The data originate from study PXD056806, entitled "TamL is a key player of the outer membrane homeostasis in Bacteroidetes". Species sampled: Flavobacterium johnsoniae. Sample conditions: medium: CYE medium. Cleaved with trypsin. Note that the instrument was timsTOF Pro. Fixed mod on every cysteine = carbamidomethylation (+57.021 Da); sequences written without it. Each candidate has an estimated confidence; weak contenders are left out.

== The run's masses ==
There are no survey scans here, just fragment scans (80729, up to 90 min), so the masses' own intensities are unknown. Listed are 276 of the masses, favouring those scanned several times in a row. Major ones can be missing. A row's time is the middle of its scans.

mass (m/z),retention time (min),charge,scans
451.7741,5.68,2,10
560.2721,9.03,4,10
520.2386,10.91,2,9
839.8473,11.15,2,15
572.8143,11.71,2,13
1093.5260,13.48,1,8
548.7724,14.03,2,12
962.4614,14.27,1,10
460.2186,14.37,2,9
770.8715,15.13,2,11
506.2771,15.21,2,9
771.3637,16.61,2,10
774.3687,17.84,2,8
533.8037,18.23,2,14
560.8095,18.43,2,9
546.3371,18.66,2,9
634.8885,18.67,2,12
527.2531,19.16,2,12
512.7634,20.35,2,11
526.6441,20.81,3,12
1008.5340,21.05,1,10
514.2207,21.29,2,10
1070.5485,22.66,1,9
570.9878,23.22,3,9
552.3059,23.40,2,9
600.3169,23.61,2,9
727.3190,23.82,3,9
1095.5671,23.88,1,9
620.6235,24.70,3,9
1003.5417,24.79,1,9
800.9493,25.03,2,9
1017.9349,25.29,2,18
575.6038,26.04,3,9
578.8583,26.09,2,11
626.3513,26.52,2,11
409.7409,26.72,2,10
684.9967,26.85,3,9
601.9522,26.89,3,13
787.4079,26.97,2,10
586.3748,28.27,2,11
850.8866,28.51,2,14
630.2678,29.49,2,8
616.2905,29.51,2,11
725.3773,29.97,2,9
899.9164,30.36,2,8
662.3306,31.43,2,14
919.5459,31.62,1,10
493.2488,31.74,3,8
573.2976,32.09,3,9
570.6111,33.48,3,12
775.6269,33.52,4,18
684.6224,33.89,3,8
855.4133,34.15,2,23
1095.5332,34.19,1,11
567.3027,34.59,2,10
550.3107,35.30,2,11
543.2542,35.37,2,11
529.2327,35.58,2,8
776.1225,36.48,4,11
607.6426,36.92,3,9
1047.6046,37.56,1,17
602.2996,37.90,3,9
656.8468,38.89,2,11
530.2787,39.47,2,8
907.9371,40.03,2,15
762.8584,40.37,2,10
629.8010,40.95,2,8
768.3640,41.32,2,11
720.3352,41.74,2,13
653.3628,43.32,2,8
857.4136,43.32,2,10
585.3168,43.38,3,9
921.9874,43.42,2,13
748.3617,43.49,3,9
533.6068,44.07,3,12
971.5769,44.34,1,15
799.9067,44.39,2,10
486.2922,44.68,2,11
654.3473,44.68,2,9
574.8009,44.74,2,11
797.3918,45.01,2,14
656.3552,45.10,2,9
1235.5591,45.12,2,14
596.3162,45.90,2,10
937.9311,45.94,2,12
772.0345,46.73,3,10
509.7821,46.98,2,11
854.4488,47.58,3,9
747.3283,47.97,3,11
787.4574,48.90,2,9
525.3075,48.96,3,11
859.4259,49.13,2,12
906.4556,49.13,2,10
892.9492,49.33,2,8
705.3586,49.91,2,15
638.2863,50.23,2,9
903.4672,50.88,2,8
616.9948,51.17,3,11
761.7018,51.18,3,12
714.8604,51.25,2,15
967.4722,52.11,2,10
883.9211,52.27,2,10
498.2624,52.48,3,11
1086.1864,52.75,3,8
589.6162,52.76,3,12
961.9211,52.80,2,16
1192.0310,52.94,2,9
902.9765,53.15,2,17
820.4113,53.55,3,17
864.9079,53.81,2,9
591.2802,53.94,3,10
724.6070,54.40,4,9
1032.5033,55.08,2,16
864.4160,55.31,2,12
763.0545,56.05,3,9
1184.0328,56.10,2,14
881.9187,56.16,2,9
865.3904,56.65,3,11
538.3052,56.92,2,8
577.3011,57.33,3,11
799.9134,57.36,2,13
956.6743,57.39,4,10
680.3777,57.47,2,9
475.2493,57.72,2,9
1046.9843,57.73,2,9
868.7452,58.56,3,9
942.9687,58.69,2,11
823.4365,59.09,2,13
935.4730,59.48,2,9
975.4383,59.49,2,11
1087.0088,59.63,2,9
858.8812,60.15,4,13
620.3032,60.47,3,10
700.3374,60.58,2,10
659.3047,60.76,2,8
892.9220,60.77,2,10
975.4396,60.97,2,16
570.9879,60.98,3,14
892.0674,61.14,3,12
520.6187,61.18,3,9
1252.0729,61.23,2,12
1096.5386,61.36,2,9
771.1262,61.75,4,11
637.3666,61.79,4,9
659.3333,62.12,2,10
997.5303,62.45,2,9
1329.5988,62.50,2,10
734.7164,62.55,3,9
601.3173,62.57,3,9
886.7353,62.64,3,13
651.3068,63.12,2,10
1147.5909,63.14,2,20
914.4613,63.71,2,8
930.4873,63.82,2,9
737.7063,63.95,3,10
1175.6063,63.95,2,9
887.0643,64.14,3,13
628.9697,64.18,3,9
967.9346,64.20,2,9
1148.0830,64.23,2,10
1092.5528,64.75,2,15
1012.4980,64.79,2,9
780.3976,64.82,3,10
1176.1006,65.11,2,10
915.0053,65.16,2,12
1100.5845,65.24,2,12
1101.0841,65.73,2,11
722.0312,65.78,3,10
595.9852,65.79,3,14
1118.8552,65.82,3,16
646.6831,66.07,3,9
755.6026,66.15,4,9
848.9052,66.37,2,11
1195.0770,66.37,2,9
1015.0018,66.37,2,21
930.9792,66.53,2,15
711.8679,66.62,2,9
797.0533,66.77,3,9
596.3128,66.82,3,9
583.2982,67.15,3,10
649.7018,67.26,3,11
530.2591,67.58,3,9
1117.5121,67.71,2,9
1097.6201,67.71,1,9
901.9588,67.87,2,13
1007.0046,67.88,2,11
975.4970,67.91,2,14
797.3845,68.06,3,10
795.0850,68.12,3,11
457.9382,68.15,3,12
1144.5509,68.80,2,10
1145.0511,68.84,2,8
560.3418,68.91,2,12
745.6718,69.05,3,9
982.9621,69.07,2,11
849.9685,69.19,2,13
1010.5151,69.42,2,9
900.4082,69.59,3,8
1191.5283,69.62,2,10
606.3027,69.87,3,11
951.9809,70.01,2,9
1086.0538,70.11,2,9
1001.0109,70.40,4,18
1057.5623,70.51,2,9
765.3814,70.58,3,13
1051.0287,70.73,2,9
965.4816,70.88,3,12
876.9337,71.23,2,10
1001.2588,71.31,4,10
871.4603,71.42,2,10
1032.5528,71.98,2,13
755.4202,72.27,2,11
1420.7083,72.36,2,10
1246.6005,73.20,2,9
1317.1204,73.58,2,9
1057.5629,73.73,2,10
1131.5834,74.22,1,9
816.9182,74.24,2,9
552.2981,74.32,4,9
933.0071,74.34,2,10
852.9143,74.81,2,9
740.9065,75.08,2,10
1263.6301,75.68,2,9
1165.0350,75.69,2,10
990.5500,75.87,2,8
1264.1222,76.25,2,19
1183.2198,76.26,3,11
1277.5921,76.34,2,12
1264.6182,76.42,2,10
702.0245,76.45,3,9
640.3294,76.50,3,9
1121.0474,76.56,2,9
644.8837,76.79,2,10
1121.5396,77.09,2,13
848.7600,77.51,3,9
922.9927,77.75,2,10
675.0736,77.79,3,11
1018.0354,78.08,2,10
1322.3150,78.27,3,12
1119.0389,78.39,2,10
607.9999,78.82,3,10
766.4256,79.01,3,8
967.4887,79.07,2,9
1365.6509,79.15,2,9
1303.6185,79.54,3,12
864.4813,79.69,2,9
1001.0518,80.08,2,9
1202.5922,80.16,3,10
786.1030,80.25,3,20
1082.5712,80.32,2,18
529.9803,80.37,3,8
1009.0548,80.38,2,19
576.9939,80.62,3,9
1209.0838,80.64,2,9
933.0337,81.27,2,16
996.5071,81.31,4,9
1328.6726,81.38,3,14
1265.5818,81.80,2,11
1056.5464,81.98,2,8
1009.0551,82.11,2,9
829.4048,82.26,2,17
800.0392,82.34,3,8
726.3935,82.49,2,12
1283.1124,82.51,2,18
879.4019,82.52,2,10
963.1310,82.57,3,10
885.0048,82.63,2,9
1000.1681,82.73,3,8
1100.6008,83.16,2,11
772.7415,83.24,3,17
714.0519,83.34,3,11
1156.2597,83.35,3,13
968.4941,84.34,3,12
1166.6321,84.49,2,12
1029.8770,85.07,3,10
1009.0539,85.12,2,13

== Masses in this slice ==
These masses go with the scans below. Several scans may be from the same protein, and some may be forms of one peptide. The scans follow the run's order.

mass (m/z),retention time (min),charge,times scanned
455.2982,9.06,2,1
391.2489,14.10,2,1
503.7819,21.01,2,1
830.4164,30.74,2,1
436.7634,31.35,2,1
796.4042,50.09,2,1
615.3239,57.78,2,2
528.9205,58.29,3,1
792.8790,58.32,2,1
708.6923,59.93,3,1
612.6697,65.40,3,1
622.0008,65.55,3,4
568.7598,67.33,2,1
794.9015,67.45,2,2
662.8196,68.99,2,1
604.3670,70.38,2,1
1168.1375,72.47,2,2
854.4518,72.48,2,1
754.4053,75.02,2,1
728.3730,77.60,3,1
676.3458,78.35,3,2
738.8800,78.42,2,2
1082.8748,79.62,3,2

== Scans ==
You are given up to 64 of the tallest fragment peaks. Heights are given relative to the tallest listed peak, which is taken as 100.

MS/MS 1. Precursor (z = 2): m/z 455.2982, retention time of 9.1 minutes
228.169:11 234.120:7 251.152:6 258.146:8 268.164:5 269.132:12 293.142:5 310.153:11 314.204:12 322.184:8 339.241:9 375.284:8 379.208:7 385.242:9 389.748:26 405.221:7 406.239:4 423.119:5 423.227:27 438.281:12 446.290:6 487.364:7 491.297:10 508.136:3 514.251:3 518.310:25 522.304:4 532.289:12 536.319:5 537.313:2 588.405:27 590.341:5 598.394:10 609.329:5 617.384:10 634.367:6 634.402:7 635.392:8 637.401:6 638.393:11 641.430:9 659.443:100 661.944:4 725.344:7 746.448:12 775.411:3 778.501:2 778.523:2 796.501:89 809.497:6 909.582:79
Best candidate: LHATLVKK (near certain)
From: Fumarate hydratase class II (fumC, A5FAJ1)
Identified fragments:
- 228.169: internal VK
- 251.152: b2
- 310.153: internal HAT
- 314.204: internal TLV
- 322.184: b3
- 385.242: internal ATLV
- 389.748: y7-H2O++
- 405.221: b4-H2O
- 423.227: b4
- 446.290: parent-H2O++
- 487.364: y4
- 518.310: b5-H2O
- 536.319: b5
- 588.405: y5
- 617.384: b6-H2O
- 635.392: b6
- 641.430: y6-H2O
- 659.443: y6
- 746.448: b7-NH3
- 778.501: y7-H2O
- 796.501: y7
- 909.582: parent

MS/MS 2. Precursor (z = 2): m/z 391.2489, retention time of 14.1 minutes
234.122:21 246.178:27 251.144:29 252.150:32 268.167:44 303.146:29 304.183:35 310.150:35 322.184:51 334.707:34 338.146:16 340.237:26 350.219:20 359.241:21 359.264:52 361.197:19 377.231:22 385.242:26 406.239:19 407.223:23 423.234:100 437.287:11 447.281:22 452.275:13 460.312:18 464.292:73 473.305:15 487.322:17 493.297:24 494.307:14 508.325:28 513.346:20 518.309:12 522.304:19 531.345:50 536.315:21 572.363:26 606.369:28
Against scan 1, the neutral mass is about 128.10 Da lighter. Recurring here: scan 1's b2, b3, b4 and b5. Moved by the same mass: that scan's y4 to 359.264 (y3 here), y5 to 460.312 (y4 here), y6 to 531.345 (y5 here).
Best candidate: LHATLVK (near certain)
From: Fumarate hydratase class II (fumC, A5FAJ1)
Identified fragments:
- 246.178: y2
- 251.144: b2
- 310.150: internal HAT
- 322.184: b3
- 334.707: y6++
- 359.264: y3
- 385.242: internal ATLV
- 423.234: b4
- 460.312: y4
- 508.325: a5
- 518.309: b5-H2O
- 531.345: y5
- 536.315: b5

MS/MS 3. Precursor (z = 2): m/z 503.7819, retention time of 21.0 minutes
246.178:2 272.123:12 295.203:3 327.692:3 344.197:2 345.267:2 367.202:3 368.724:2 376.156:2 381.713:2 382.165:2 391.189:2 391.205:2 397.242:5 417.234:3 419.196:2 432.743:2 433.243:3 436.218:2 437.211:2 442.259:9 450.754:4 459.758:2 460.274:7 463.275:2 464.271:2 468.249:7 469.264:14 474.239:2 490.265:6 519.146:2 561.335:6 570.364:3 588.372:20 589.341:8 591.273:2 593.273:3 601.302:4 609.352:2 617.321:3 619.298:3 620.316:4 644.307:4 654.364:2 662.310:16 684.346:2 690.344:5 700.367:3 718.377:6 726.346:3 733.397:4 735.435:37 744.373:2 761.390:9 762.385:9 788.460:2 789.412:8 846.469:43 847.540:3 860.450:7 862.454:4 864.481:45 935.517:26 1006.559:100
Best candidate: AAEFKDVVK (near certain)
From: Fumarate hydratase class II (fumC, A5FAJ1)
Identified fragments:
- 246.178: y2
- 272.123: b3
- 419.196: b4
- 432.743: y7++
- 442.259: y4-H2O
- 459.758: y8-NH3++
- 460.274: y4
- 490.265: internal FKDV
- 570.364: y5-H2O
- 588.372: y5
- 644.307: b6-H2O
- 662.310: b6
- 735.435: y6
- 761.390: b7
- 846.469: y7-H2O
- 860.450: b8
- 864.481: y7
- 935.517: y8
- 1006.559: parent

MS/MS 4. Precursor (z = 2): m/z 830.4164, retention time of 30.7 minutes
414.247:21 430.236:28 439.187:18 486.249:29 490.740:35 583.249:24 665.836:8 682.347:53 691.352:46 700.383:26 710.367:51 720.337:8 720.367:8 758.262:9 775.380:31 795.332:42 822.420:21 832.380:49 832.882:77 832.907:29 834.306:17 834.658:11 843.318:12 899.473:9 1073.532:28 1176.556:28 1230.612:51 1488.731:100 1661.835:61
Best candidate: IEKDTMGEVQVPADK (very likely)
From: Fumarate hydratase class II (fumC, A5FAJ1)
Identified fragments:
- 430.236: y4
- 486.249: b4
- 691.352: b13-NH3++
- 775.380: b7
- 1073.532: y10
- 1230.612: b11

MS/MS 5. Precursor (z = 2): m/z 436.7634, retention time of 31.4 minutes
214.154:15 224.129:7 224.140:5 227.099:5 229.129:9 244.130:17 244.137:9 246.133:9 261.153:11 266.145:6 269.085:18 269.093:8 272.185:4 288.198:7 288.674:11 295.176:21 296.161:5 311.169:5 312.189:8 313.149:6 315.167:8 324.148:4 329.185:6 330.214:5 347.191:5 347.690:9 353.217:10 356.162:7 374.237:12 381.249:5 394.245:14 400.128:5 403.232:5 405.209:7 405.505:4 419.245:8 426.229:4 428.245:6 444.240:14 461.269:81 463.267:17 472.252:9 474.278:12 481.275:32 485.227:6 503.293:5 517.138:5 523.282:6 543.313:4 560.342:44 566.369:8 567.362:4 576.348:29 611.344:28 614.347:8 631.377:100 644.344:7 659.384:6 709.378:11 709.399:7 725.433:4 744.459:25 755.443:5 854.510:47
Best candidate: QLAVSLNK (near certain)
From: Fumarate hydratase class II (fumC, A5FAJ1)
Identified fragments:
- 214.154: a2
- 224.140: b2-H2O
- 244.130: y2-NH3
- 261.153: y2
- 295.176: b3-H2O
- 296.161: b3-NH3
- 315.167: internal SLN
- 374.237: y3
- 394.245: b4-H2O
- 428.245: parent-NH3++
- 444.240: y4-NH3
- 461.269: y4
- 481.275: b5-H2O
- 543.313: y5-NH3
- 560.342: y5
- 614.347: y6-NH3
- 631.377: y6
- 709.378: b7-NH3
- 744.459: y7

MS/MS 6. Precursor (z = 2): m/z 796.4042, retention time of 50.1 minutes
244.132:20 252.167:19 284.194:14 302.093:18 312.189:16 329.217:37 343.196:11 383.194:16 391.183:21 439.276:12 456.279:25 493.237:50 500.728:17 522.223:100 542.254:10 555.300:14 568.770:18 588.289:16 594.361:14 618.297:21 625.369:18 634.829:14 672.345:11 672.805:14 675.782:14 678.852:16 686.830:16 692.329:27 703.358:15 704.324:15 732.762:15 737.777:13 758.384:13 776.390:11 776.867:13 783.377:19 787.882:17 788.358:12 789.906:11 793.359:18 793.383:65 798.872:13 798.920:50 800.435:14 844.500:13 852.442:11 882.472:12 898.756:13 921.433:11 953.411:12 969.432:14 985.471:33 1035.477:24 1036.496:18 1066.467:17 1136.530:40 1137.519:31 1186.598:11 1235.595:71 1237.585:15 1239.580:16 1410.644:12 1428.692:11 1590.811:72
Best candidate: SVGIVTNQTGIMEDK (very likely)
From: Uncharacterized conserved protein UCP016719 (Fjoh_4806, A5FAG3)
Identified fragments:
- 244.132: b3
- 391.183: y3
- 456.279: b5
- 522.223: y4
- 568.770: y10++
- 618.297: y11++
- 692.329: y6
- 703.358: y13++
- 787.882: parent-NH3++
- 793.383: y7
- 882.472: b9-H2O
- 921.433: y8
- 1035.477: y9
- 1136.530: y10
- 1235.595: y11
- 1428.692: b14-NH3

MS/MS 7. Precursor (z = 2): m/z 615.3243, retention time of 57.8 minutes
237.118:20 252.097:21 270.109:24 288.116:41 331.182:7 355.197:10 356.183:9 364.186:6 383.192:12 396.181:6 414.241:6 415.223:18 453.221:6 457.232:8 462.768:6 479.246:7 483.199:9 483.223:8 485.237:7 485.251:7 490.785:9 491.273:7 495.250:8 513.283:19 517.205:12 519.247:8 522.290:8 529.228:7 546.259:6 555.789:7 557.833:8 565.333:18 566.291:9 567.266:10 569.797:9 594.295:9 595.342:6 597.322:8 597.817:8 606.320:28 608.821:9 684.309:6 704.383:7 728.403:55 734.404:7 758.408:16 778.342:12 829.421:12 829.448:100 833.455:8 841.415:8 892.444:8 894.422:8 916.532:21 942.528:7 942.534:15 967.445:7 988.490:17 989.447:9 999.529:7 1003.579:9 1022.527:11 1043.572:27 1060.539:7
Best candidate: GETLTYFATVK (near certain)
From: Hypothetical lipoprotein (Fjoh_2288, A5FHJ9)
Identified fragments:
- 270.109: b3-H2O
- 288.116: b3
- 356.183: y6-NH3++
- 383.192: b4-H2O
- 415.223: y7++
- 462.768: y8-H2O++
- 479.246: internal TLTY
- 483.223: internal TYFA
- 513.283: y9-H2O++
- 522.290: y9++
- 565.333: y5
- 606.320: parent-H2O++
- 728.403: y6
- 829.448: y7
- 942.528: y8
- 1043.572: y9

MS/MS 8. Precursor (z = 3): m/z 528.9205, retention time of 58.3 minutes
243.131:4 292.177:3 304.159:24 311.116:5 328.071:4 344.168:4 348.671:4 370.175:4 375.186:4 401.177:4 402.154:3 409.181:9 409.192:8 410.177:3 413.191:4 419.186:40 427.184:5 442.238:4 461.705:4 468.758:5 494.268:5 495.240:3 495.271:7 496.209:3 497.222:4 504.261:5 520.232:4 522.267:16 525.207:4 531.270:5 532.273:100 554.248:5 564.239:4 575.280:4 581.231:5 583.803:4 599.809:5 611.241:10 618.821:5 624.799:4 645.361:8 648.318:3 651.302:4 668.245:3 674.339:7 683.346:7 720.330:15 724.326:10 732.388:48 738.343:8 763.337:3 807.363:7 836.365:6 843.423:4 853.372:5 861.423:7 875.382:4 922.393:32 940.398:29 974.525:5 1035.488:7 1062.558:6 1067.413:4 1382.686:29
Best candidate: DSPSHSLESIIDER (near certain)
From: LETM1-like protein (SAMN05444388_102318, A0A1M6XAK3)
Identified fragments:
- 304.159: y2
- 401.177: y3-H2O
- 402.154: y3-NH3
- 409.181: internal SPSH
- 419.186: y3
- 427.184: b8++
- 461.705: b9-H2O++
- 522.267: y9-H2O++
- 531.270: y9++
- 532.273: y4
- 599.809: y10++
- 611.241: b6
- 645.361: y5
- 683.346: y12-NH3++
- 724.326: b7
- 732.388: y6
- 843.423: y7-H2O
- 853.372: b8
- 861.423: y7
- 922.393: b9-H2O
- 940.398: b9
- 974.525: y8
- 1035.488: b10-H2O
- 1382.686: y12

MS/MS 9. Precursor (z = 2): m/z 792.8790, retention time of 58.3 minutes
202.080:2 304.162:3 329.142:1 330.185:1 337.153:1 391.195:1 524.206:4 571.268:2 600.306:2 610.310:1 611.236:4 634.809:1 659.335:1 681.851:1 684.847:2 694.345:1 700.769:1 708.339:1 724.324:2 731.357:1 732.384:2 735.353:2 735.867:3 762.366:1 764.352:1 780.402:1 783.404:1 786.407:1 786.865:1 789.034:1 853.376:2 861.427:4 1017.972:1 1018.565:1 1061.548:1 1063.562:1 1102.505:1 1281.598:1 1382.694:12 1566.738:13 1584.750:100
Same neutral mass as scan 8, in a different charge state and at about the same time. Recurring here: that scan's b6, b7, b8, y2, y6, y7 and y12.
Best candidate: DSPSHSLESIIDER (near certain)
From: LETM1-like protein (SAMN05444388_102318, A0A1M6XAK3)
Identified fragments:
- 304.162: y2
- 524.206: b5
- 611.236: b6
- 634.809: y11-NH3++
- 724.324: b7
- 732.384: y6
- 735.353: y13++
- 853.376: b8
- 861.427: y7
- 1061.548: y9
- 1281.598: b12
- 1382.694: y12
- 1584.750: parent

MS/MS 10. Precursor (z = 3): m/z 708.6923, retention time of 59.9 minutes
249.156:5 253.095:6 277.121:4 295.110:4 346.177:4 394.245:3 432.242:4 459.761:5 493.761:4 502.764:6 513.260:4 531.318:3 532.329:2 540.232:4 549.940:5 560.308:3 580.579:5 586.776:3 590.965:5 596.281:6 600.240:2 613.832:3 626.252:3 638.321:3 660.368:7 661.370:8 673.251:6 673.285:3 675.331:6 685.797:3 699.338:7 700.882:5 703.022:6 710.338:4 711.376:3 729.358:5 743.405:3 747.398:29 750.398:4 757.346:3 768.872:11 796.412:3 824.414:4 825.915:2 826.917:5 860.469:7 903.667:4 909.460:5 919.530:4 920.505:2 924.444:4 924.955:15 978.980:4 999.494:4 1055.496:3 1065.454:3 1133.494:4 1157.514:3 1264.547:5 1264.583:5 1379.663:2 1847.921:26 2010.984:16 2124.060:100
Best candidate: LYSILHDYDSGISEVEKR (near certain)
From: Uncharacterized protein (Fjoh_3455, A5FE98)
Identified fragments:
- 249.156: a2
- 346.177: b3-H2O
- 493.761: y9-H2O++
- 502.764: y9++
- 531.318: y4
- 660.368: y5
- 699.338: y12++
- 703.022: parent-NH3+++
- 747.398: y6
- 824.414: y14++
- 860.469: y7
- 924.444: y16++
- 1264.583: b11
- 1379.663: y12-H2O
- 1847.921: y16
- 2010.984: y17
- 2124.060: parent

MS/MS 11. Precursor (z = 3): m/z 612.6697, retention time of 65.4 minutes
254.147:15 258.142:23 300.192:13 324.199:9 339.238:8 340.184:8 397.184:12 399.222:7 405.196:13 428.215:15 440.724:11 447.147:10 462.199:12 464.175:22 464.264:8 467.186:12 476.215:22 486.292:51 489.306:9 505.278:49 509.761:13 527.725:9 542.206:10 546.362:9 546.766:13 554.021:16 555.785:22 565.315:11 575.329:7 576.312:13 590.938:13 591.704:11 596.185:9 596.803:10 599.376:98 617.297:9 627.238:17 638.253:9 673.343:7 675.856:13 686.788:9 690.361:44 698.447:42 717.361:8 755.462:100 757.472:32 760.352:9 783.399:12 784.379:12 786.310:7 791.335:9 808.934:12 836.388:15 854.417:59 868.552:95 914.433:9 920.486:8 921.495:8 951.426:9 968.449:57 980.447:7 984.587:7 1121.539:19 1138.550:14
Best candidate: KAAAYANYDLGVLPIEK (near certain)
From: Fumarate hydratase class II (fumC, A5FAJ1)
Identified fragments:
- 254.147: b3-NH3
- 258.142: y2-H2O
- 300.192: y5++
- 324.199: b4-H2O
- 340.184: internal PIE
- 464.175: internal ANYD
- 476.215: b9-NH3++
- 486.292: y4
- 505.278: b5
- 565.315: y10-NH3++
- 576.312: b6
- 599.376: y5
- 675.856: b13++
- 690.361: b7
- 698.447: y6
- 755.462: y7
- 836.388: b8-NH3
- 868.552: y8
- 951.426: b9-NH3
- 968.449: b9
- 1121.539: b11-NH3
- 1138.550: b11

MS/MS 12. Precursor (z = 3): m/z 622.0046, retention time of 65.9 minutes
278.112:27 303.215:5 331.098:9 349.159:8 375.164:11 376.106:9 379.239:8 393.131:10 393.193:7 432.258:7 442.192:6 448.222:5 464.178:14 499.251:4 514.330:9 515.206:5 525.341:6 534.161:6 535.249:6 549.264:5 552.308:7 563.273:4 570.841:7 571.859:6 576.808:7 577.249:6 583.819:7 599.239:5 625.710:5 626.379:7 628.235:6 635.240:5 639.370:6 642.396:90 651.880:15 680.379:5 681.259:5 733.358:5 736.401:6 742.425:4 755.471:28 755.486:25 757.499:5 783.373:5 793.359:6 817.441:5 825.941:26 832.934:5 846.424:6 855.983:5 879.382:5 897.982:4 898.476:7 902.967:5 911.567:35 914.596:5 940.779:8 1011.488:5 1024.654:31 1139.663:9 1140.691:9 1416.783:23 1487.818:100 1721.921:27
Best candidate: AAAYANYDLGVLPIEKR (near certain)
From: Fumarate hydratase class II (fumC, A5FAJ1)
Identified fragments:
- 278.112: internal NY
- 303.215: y2
- 432.258: y3
- 448.222: b5
- 464.178: internal ANYD
- 642.396: y5
- 651.880: y11++
- 755.471: y6
- 817.441: y14-NH3++
- 825.941: y14++
- 911.567: y8
- 1024.654: y9
- 1139.663: y10
- 1416.783: y12
- 1487.818: y13
- 1721.921: y15

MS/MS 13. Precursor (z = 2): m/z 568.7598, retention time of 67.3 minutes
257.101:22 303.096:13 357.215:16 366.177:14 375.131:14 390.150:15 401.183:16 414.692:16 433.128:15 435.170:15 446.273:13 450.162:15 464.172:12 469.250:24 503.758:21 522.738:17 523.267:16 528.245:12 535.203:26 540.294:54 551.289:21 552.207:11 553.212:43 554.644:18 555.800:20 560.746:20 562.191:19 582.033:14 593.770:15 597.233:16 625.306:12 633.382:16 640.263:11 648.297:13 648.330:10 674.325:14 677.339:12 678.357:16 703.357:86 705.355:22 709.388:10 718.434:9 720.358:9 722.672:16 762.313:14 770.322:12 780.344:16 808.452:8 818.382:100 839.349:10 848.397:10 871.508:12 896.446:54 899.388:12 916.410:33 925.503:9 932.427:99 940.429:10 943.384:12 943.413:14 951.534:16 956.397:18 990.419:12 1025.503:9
Best candidate: GFNDYAFFR (near certain)
From: Membrane associated serine protease, rhomboid family (SAMN05444388_11432, A0A1M6XYG3)
Identified fragments:
- 401.183: y6-NH3++
- 523.267: y4-NH3
- 540.294: y4
- 597.233: b5
- 703.357: y5
- 818.382: y6
- 932.427: y7

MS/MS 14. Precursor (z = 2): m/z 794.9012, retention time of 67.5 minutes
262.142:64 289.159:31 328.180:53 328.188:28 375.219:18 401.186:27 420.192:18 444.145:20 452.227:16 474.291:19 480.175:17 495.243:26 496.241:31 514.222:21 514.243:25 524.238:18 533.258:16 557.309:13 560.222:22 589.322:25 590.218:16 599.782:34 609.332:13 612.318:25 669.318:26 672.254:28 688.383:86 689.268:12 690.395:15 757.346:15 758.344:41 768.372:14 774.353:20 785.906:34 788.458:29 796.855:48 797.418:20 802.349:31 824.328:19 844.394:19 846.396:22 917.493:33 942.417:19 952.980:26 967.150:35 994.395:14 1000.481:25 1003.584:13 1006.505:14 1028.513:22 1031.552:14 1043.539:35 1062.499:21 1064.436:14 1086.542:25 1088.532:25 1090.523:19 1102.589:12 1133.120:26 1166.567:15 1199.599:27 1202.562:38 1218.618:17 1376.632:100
Best candidate: IVDTEDEVVDVLDK (near certain)
From: Cytokinin riboside 5'-monophosphate phosphoribohydrolase (Fjoh_4510, A5FBB5)
Identified fragments:
- 262.142: y2
- 328.188: b3
- 375.219: y3
- 474.291: y4
- 589.322: y5
- 688.383: y6
- 774.353: a7
- 785.906: parent-H2O++
- 802.349: b7
- 1000.481: b9
- 1376.632: y12

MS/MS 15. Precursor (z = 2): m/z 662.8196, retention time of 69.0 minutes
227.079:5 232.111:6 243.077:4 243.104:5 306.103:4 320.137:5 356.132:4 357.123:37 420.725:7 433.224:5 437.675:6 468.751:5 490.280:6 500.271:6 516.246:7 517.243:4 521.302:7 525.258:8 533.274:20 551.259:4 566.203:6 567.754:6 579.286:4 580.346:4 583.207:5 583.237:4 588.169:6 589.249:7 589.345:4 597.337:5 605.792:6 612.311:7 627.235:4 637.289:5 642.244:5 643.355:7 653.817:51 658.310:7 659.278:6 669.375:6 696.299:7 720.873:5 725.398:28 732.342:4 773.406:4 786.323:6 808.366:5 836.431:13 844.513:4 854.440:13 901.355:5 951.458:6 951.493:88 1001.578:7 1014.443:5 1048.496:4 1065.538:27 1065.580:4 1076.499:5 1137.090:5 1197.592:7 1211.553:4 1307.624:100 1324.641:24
Best candidate: QMNPEGFNLFK (near certain)
From: LETM1-like protein (SAMN05444388_102318, A0A1M6XAK3)
Identified fragments:
- 232.111: a2
- 243.077: b2-NH3
- 357.123: b3-NH3
- 533.274: y9++
- 653.817: parent-H2O++
- 725.398: y6
- 786.323: b7-H2O
- 836.431: y7-H2O
- 854.440: y7
- 901.355: b8-NH3
- 951.493: y8
- 1014.443: b9-NH3
- 1065.538: y9
- 1324.641: parent

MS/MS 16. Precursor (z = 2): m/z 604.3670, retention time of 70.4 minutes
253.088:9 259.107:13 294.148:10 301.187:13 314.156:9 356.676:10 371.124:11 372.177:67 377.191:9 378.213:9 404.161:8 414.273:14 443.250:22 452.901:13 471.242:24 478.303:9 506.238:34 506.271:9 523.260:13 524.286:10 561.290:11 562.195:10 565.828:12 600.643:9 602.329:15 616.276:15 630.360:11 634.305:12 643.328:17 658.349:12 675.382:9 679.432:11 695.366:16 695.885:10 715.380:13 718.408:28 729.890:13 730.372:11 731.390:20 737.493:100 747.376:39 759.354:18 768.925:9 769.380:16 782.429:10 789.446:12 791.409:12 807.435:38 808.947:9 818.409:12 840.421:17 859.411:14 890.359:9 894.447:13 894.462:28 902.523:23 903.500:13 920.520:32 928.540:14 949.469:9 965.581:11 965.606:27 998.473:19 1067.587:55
Best candidate: IEEVPLILPGK (near certain)
From: LysR family transcriptional regulator, cyn operon transcriptional activator (SAMN05444388_101667, A0A1M5H272)
Identified fragments:
- 301.187: y3
- 372.177: b3
- 414.273: y4
- 443.250: a4
- 471.242: b4
- 737.493: y7
- 965.606: y9

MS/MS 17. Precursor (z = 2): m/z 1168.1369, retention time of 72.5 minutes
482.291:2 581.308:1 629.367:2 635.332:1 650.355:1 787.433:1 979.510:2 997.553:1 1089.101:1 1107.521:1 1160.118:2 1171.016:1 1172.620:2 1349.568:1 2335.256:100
Best candidate: NTLAHLSEIALGGTAVGTGLNTPK (toss-up)
From: Fumarate hydratase class II (fumC, A5FAJ1), if the peptide is right
Identified fragments:
- 629.367: y6
- 650.355: b6
- 787.433: y8
- 979.510: b9
- 1172.620: y13
- 2335.256: parent

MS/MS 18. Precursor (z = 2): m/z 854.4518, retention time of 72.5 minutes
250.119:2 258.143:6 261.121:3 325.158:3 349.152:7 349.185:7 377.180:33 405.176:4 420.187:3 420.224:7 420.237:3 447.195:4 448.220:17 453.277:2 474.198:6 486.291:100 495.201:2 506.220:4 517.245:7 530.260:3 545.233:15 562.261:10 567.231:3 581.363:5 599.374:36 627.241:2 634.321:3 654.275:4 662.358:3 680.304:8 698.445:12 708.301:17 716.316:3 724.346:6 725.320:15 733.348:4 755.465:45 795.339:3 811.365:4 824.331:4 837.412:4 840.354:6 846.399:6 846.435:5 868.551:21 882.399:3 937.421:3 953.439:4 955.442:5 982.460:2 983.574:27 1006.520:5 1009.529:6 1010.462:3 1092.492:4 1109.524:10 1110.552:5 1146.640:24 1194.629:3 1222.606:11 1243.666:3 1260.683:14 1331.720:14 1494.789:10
Compared with scan 11, this peptide measures about 128.10 Da lighter. Shared peaks include scan 11's y4, y5, y6, y7 and y8. Shifted by that mass: that scan's b5 to 377.180 (b4 here), b6 to 448.220 (b5 here), b7 to 562.261 (b6 here), b9 to 840.354 (b8 here), b11 to 1010.462 (b10 here).
Best candidate: AAAYANYDLGVLPIEK (near certain)
From: Fumarate hydratase class II (fumC, A5FAJ1)
Identified fragments:
- 258.143: y2-H2O
- 349.152: internal YAN
- 349.185: a4
- 377.180: b4
- 420.187: internal AYAN
- 420.224: a5
- 448.220: b5
- 486.291: y4
- 545.233: b6-NH3
- 562.261: b6
- 581.363: y5-H2O
- 599.374: y5
- 698.445: y6
- 708.301: b7-NH3
- 725.320: b7
- 755.465: y7
- 840.354: b8
- 868.551: y8
- 953.439: b9
- 982.460: a10
- 983.574: y9
- 1010.462: b10
- 1092.492: b11-NH3
- 1109.524: b11
- 1146.640: y10
- 1222.606: b12
- 1243.666: y11-NH3
- 1260.683: y11
- 1331.720: y12
- 1494.789: y13

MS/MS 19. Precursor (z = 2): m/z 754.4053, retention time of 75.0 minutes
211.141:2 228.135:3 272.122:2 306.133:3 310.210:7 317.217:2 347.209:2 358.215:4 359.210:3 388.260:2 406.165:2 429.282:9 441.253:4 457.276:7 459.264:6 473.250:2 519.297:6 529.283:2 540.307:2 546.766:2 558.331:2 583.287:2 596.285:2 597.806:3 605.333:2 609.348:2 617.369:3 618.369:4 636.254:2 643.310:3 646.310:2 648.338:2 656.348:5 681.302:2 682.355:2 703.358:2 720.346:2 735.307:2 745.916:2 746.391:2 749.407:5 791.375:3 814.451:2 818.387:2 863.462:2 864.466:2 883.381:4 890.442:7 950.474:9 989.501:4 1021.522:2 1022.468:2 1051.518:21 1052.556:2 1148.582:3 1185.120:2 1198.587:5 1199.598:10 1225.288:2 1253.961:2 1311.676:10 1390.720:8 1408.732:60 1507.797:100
Best candidate: VPLFTSNMVMAVAK (near certain)
From: LysR family transcriptional regulator, cyn operon transcriptional activator (SAMN05444388_101667, A0A1M5H272)
Identified fragments:
- 310.210: b3
- 317.217: y3
- 358.215: internal PLF
- 388.260: y4
- 457.276: b4
- 519.297: y5
- 558.331: b5
- 618.369: y6
- 656.348: y12++
- 749.407: y7
- 863.462: y8
- 864.466: y8 isotope
- 890.442: b8
- 950.474: y9
- 989.501: b9
- 1051.518: y10
- 1198.587: y11
- 1311.676: y12
- 1390.720: y13-H2O
- 1408.732: y13
- 1507.797: parent

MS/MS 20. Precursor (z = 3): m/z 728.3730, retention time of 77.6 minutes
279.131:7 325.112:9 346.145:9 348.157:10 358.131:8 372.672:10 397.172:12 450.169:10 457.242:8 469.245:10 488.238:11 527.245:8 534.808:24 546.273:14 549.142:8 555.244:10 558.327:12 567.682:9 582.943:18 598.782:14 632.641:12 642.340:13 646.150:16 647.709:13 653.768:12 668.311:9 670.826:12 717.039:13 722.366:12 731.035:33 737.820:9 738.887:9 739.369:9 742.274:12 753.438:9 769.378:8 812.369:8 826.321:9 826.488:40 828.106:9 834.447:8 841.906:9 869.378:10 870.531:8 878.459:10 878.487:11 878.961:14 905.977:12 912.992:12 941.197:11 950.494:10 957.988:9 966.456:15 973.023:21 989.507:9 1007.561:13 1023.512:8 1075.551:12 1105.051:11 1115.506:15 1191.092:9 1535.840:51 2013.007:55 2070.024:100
Best candidate: IGN[Deamidated]SGSMPQEIIEGFAYLKK (toss-up)
From: Fumarate hydratase class II (fumC, A5FAJ1), if the peptide is right
Identified fragments:
- 534.808: y9++
- 722.366: parent-H2O+++
- 826.488: y7
- 905.977: y16++
- 1115.506: b11
- 1535.840: y13
- 2013.007: y18
- 2070.024: y19

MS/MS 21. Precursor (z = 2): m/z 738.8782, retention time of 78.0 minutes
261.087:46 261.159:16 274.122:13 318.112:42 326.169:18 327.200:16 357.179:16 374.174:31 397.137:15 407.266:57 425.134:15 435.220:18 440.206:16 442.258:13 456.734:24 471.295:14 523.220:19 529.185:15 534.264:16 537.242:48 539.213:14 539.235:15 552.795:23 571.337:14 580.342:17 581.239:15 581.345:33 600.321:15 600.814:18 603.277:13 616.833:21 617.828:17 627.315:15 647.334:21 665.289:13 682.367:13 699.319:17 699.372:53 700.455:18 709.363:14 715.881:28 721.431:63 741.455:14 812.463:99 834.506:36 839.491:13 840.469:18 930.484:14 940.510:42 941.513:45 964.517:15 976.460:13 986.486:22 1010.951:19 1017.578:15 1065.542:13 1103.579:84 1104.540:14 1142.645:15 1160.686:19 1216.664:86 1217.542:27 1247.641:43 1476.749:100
Best candidate: MEIYQLEYFIK (near certain)
From: LysR family transcriptional regulator, cyn operon transcriptional activator (SAMN05444388_101667, A0A1M5H272)
Identified fragments:
- 261.087: b2
- 374.174: b3
- 407.266: y3
- 537.242: b4
- 600.321: y9-NH3++
- 665.289: b5
- 699.372: y5
- 812.463: y6
- 940.510: y7
- 941.513: y7 isotope
- 1103.579: y8
- 1216.664: y9
- 1217.542: b9
- 1476.749: parent

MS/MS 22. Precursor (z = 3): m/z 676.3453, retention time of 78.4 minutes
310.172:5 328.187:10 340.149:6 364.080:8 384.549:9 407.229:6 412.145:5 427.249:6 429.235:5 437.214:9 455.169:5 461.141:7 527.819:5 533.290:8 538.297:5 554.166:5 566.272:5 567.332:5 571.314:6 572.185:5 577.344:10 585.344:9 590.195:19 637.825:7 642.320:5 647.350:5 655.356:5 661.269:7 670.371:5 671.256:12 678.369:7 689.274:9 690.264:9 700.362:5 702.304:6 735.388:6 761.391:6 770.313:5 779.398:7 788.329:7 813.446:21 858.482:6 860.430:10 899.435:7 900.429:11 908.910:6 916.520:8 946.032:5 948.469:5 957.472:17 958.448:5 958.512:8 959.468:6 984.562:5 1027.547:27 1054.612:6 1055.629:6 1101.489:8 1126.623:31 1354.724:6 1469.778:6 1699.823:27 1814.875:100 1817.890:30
Relative to scan 14, this peptide measures about 438.23 Da heavier. Shared peaks include that scan's b3. Moved by the same mass: that scan's y2 to 700.362 (y5 here), y3 to 813.446 (y6 here), y5 to 1027.547 (y8 here), y6 to 1126.623 (y9 here), y12 to 1814.875 (y15 here).
Best candidate: IVDTEDEVVDVLDKFYK (near certain)
From: Cytokinin riboside 5'-monophosphate phosphoribohydrolase (Fjoh_4510, A5FBB5)
Identified fragments:
- 310.172: y2
- 328.187: b3
- 407.229: y6++
- 429.235: b4
- 567.332: y4-H2O
- 585.344: y4
- 700.362: y5
- 735.388: y12++
- 813.446: y6
- 899.435: y15-NH3++
- 948.469: y16-H2O++
- 957.472: y16++
- 1027.547: y8
- 1126.623: y9
- 1354.724: y11
- 1469.778: y12
- 1699.823: y14
- 1814.875: y15

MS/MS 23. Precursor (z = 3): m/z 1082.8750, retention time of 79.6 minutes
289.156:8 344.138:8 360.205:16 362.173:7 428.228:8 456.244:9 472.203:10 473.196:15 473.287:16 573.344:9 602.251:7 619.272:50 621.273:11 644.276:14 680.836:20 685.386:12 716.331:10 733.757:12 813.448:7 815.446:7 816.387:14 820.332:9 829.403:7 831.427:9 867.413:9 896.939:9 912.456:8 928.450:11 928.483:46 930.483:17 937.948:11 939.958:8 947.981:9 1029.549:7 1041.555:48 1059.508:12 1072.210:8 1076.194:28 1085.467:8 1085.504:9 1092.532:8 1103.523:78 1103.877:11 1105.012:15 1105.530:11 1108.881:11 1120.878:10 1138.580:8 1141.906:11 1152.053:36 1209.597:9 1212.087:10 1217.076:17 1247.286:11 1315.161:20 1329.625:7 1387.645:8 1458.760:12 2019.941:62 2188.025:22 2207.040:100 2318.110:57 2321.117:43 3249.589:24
Best candidate: LDDQFPLVIWQTGSGTQSNMNVNEVIANR (very likely)
From: Fumarate hydratase class II (fumC, A5FAJ1)
Identified fragments:
- 289.156: y2
- 360.205: y3
- 428.228: internal IWQ
- 456.244: internal NEVI
- 472.203: b4
- 473.287: y4
- 602.251: b5-NH3
- 619.272: b5
- 680.836: y12++
- 716.331: b6
- 815.446: y7
- 829.403: b7
- 867.413: y16++
- 928.483: b8
- 937.948: y18-NH3++
- 1041.555: b9
- 1103.523: y20++
- 1209.597: y22++
- 2019.941: y19
- 2188.025: y20-H2O

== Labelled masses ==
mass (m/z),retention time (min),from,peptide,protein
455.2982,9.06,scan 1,LHATLVKK,fumC
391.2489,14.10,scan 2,LHATLVK,fumC
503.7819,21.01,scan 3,AAEFKDVVK,fumC
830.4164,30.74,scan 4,IEKDTMGEVQVPADK,fumC
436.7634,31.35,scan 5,QLAVSLNK,fumC
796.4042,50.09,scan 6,SVGIVTNQTGIMEDK,Uncharacterized conserved protein UCP016719 (A5FAG3)
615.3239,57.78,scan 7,GETLTYFATVK,Hypothetical lipoprotein (A5FHJ9)
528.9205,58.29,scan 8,DSPSHSLESIIDER,LETM1-like protein (A0A1M6XAK3)
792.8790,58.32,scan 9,DSPSHSLESIIDER,LETM1-like protein (A0A1M6XAK3)
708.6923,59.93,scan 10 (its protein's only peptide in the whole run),LYSILHDYDSGISEVEKR,Uncharacterized protein (A5FE98) (rests on one peptide)
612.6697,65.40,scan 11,KAAAYANYDLGVLPIEK,fumC
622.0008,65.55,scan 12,AAAYANYDLGVLPIEKR,fumC
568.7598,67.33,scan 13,GFNDYAFFR,"Membrane associated serine protease, rhomboid family (A0A1M6XYG3)"
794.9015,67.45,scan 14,IVDTEDEVVDVLDK,Cytokinin riboside 5'-monophosphate phosphoribohydrolase (A5FBB5)
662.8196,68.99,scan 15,QMNPEGFNLFK,LETM1-like protein (A0A1M6XAK3)
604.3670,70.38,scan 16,IEEVPLILPGK,"LysR family transcriptional regulator, cyn operon transcriptional activator (A0A1M5H272)"
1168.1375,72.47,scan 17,NTLAHLSEIALGGTAVGTGLNTPK (uncertain),"fumC, if the peptide is right"
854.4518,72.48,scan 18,AAAYANYDLGVLPIEK,fumC
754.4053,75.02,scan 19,VPLFTSNMVMAVAK,"LysR family transcriptional regulator, cyn operon transcriptional activator (A0A1M5H272)"
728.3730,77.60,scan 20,IGN[Deamidated]SGSMPQEIIEGFAYLKK (only a guess),"fumC, if the peptide is right"
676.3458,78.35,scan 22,IVDTEDEVVDVLDKFYK,Cytokinin riboside 5'-monophosphate phosphoribohydrolase (A5FBB5)
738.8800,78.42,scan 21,MEIYQLEYFIK,"LysR family transcriptional regulator, cyn operon transcriptional activator (A0A1M5H272)"
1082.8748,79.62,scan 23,LDDQFPLVIWQTGSGTQSNMNVNEVIANR,fumC

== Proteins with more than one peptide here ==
- Scans 1, 2, 3, 4, 5, 11, 12, 18 and 23: 9 peptides of Fumarate hydratase class II (fumC, A5FAJ1). These scans cover residues 5-19, 53-70, 85-113, 168-184 and 284-291 of its 461 residues. Scans 17 and 20 may belong here too.
- Scans 8, 9 and 15: 2 peptides of LETM1-like protein (SAMN05444388_102318, A0A1M6XAK3). These scans cover residues 99-109 and 115-128 of its 400 residues.
- Scans 14 and 22: 2 peptides of Cytokinin riboside 5'-monophosphate phosphoribohydrolase (Fjoh_4510, A5FBB5). These scans cover residues 218-234 of its 242 residues.
- Scans 16, 19 and 21: 3 peptides of LysR family transcriptional regulator, cyn operon transcriptional activator (SAMN05444388_101667, A0A1M5H272). These scans cover residues 1-11, 158-171 and 186-196 of its 293 residues.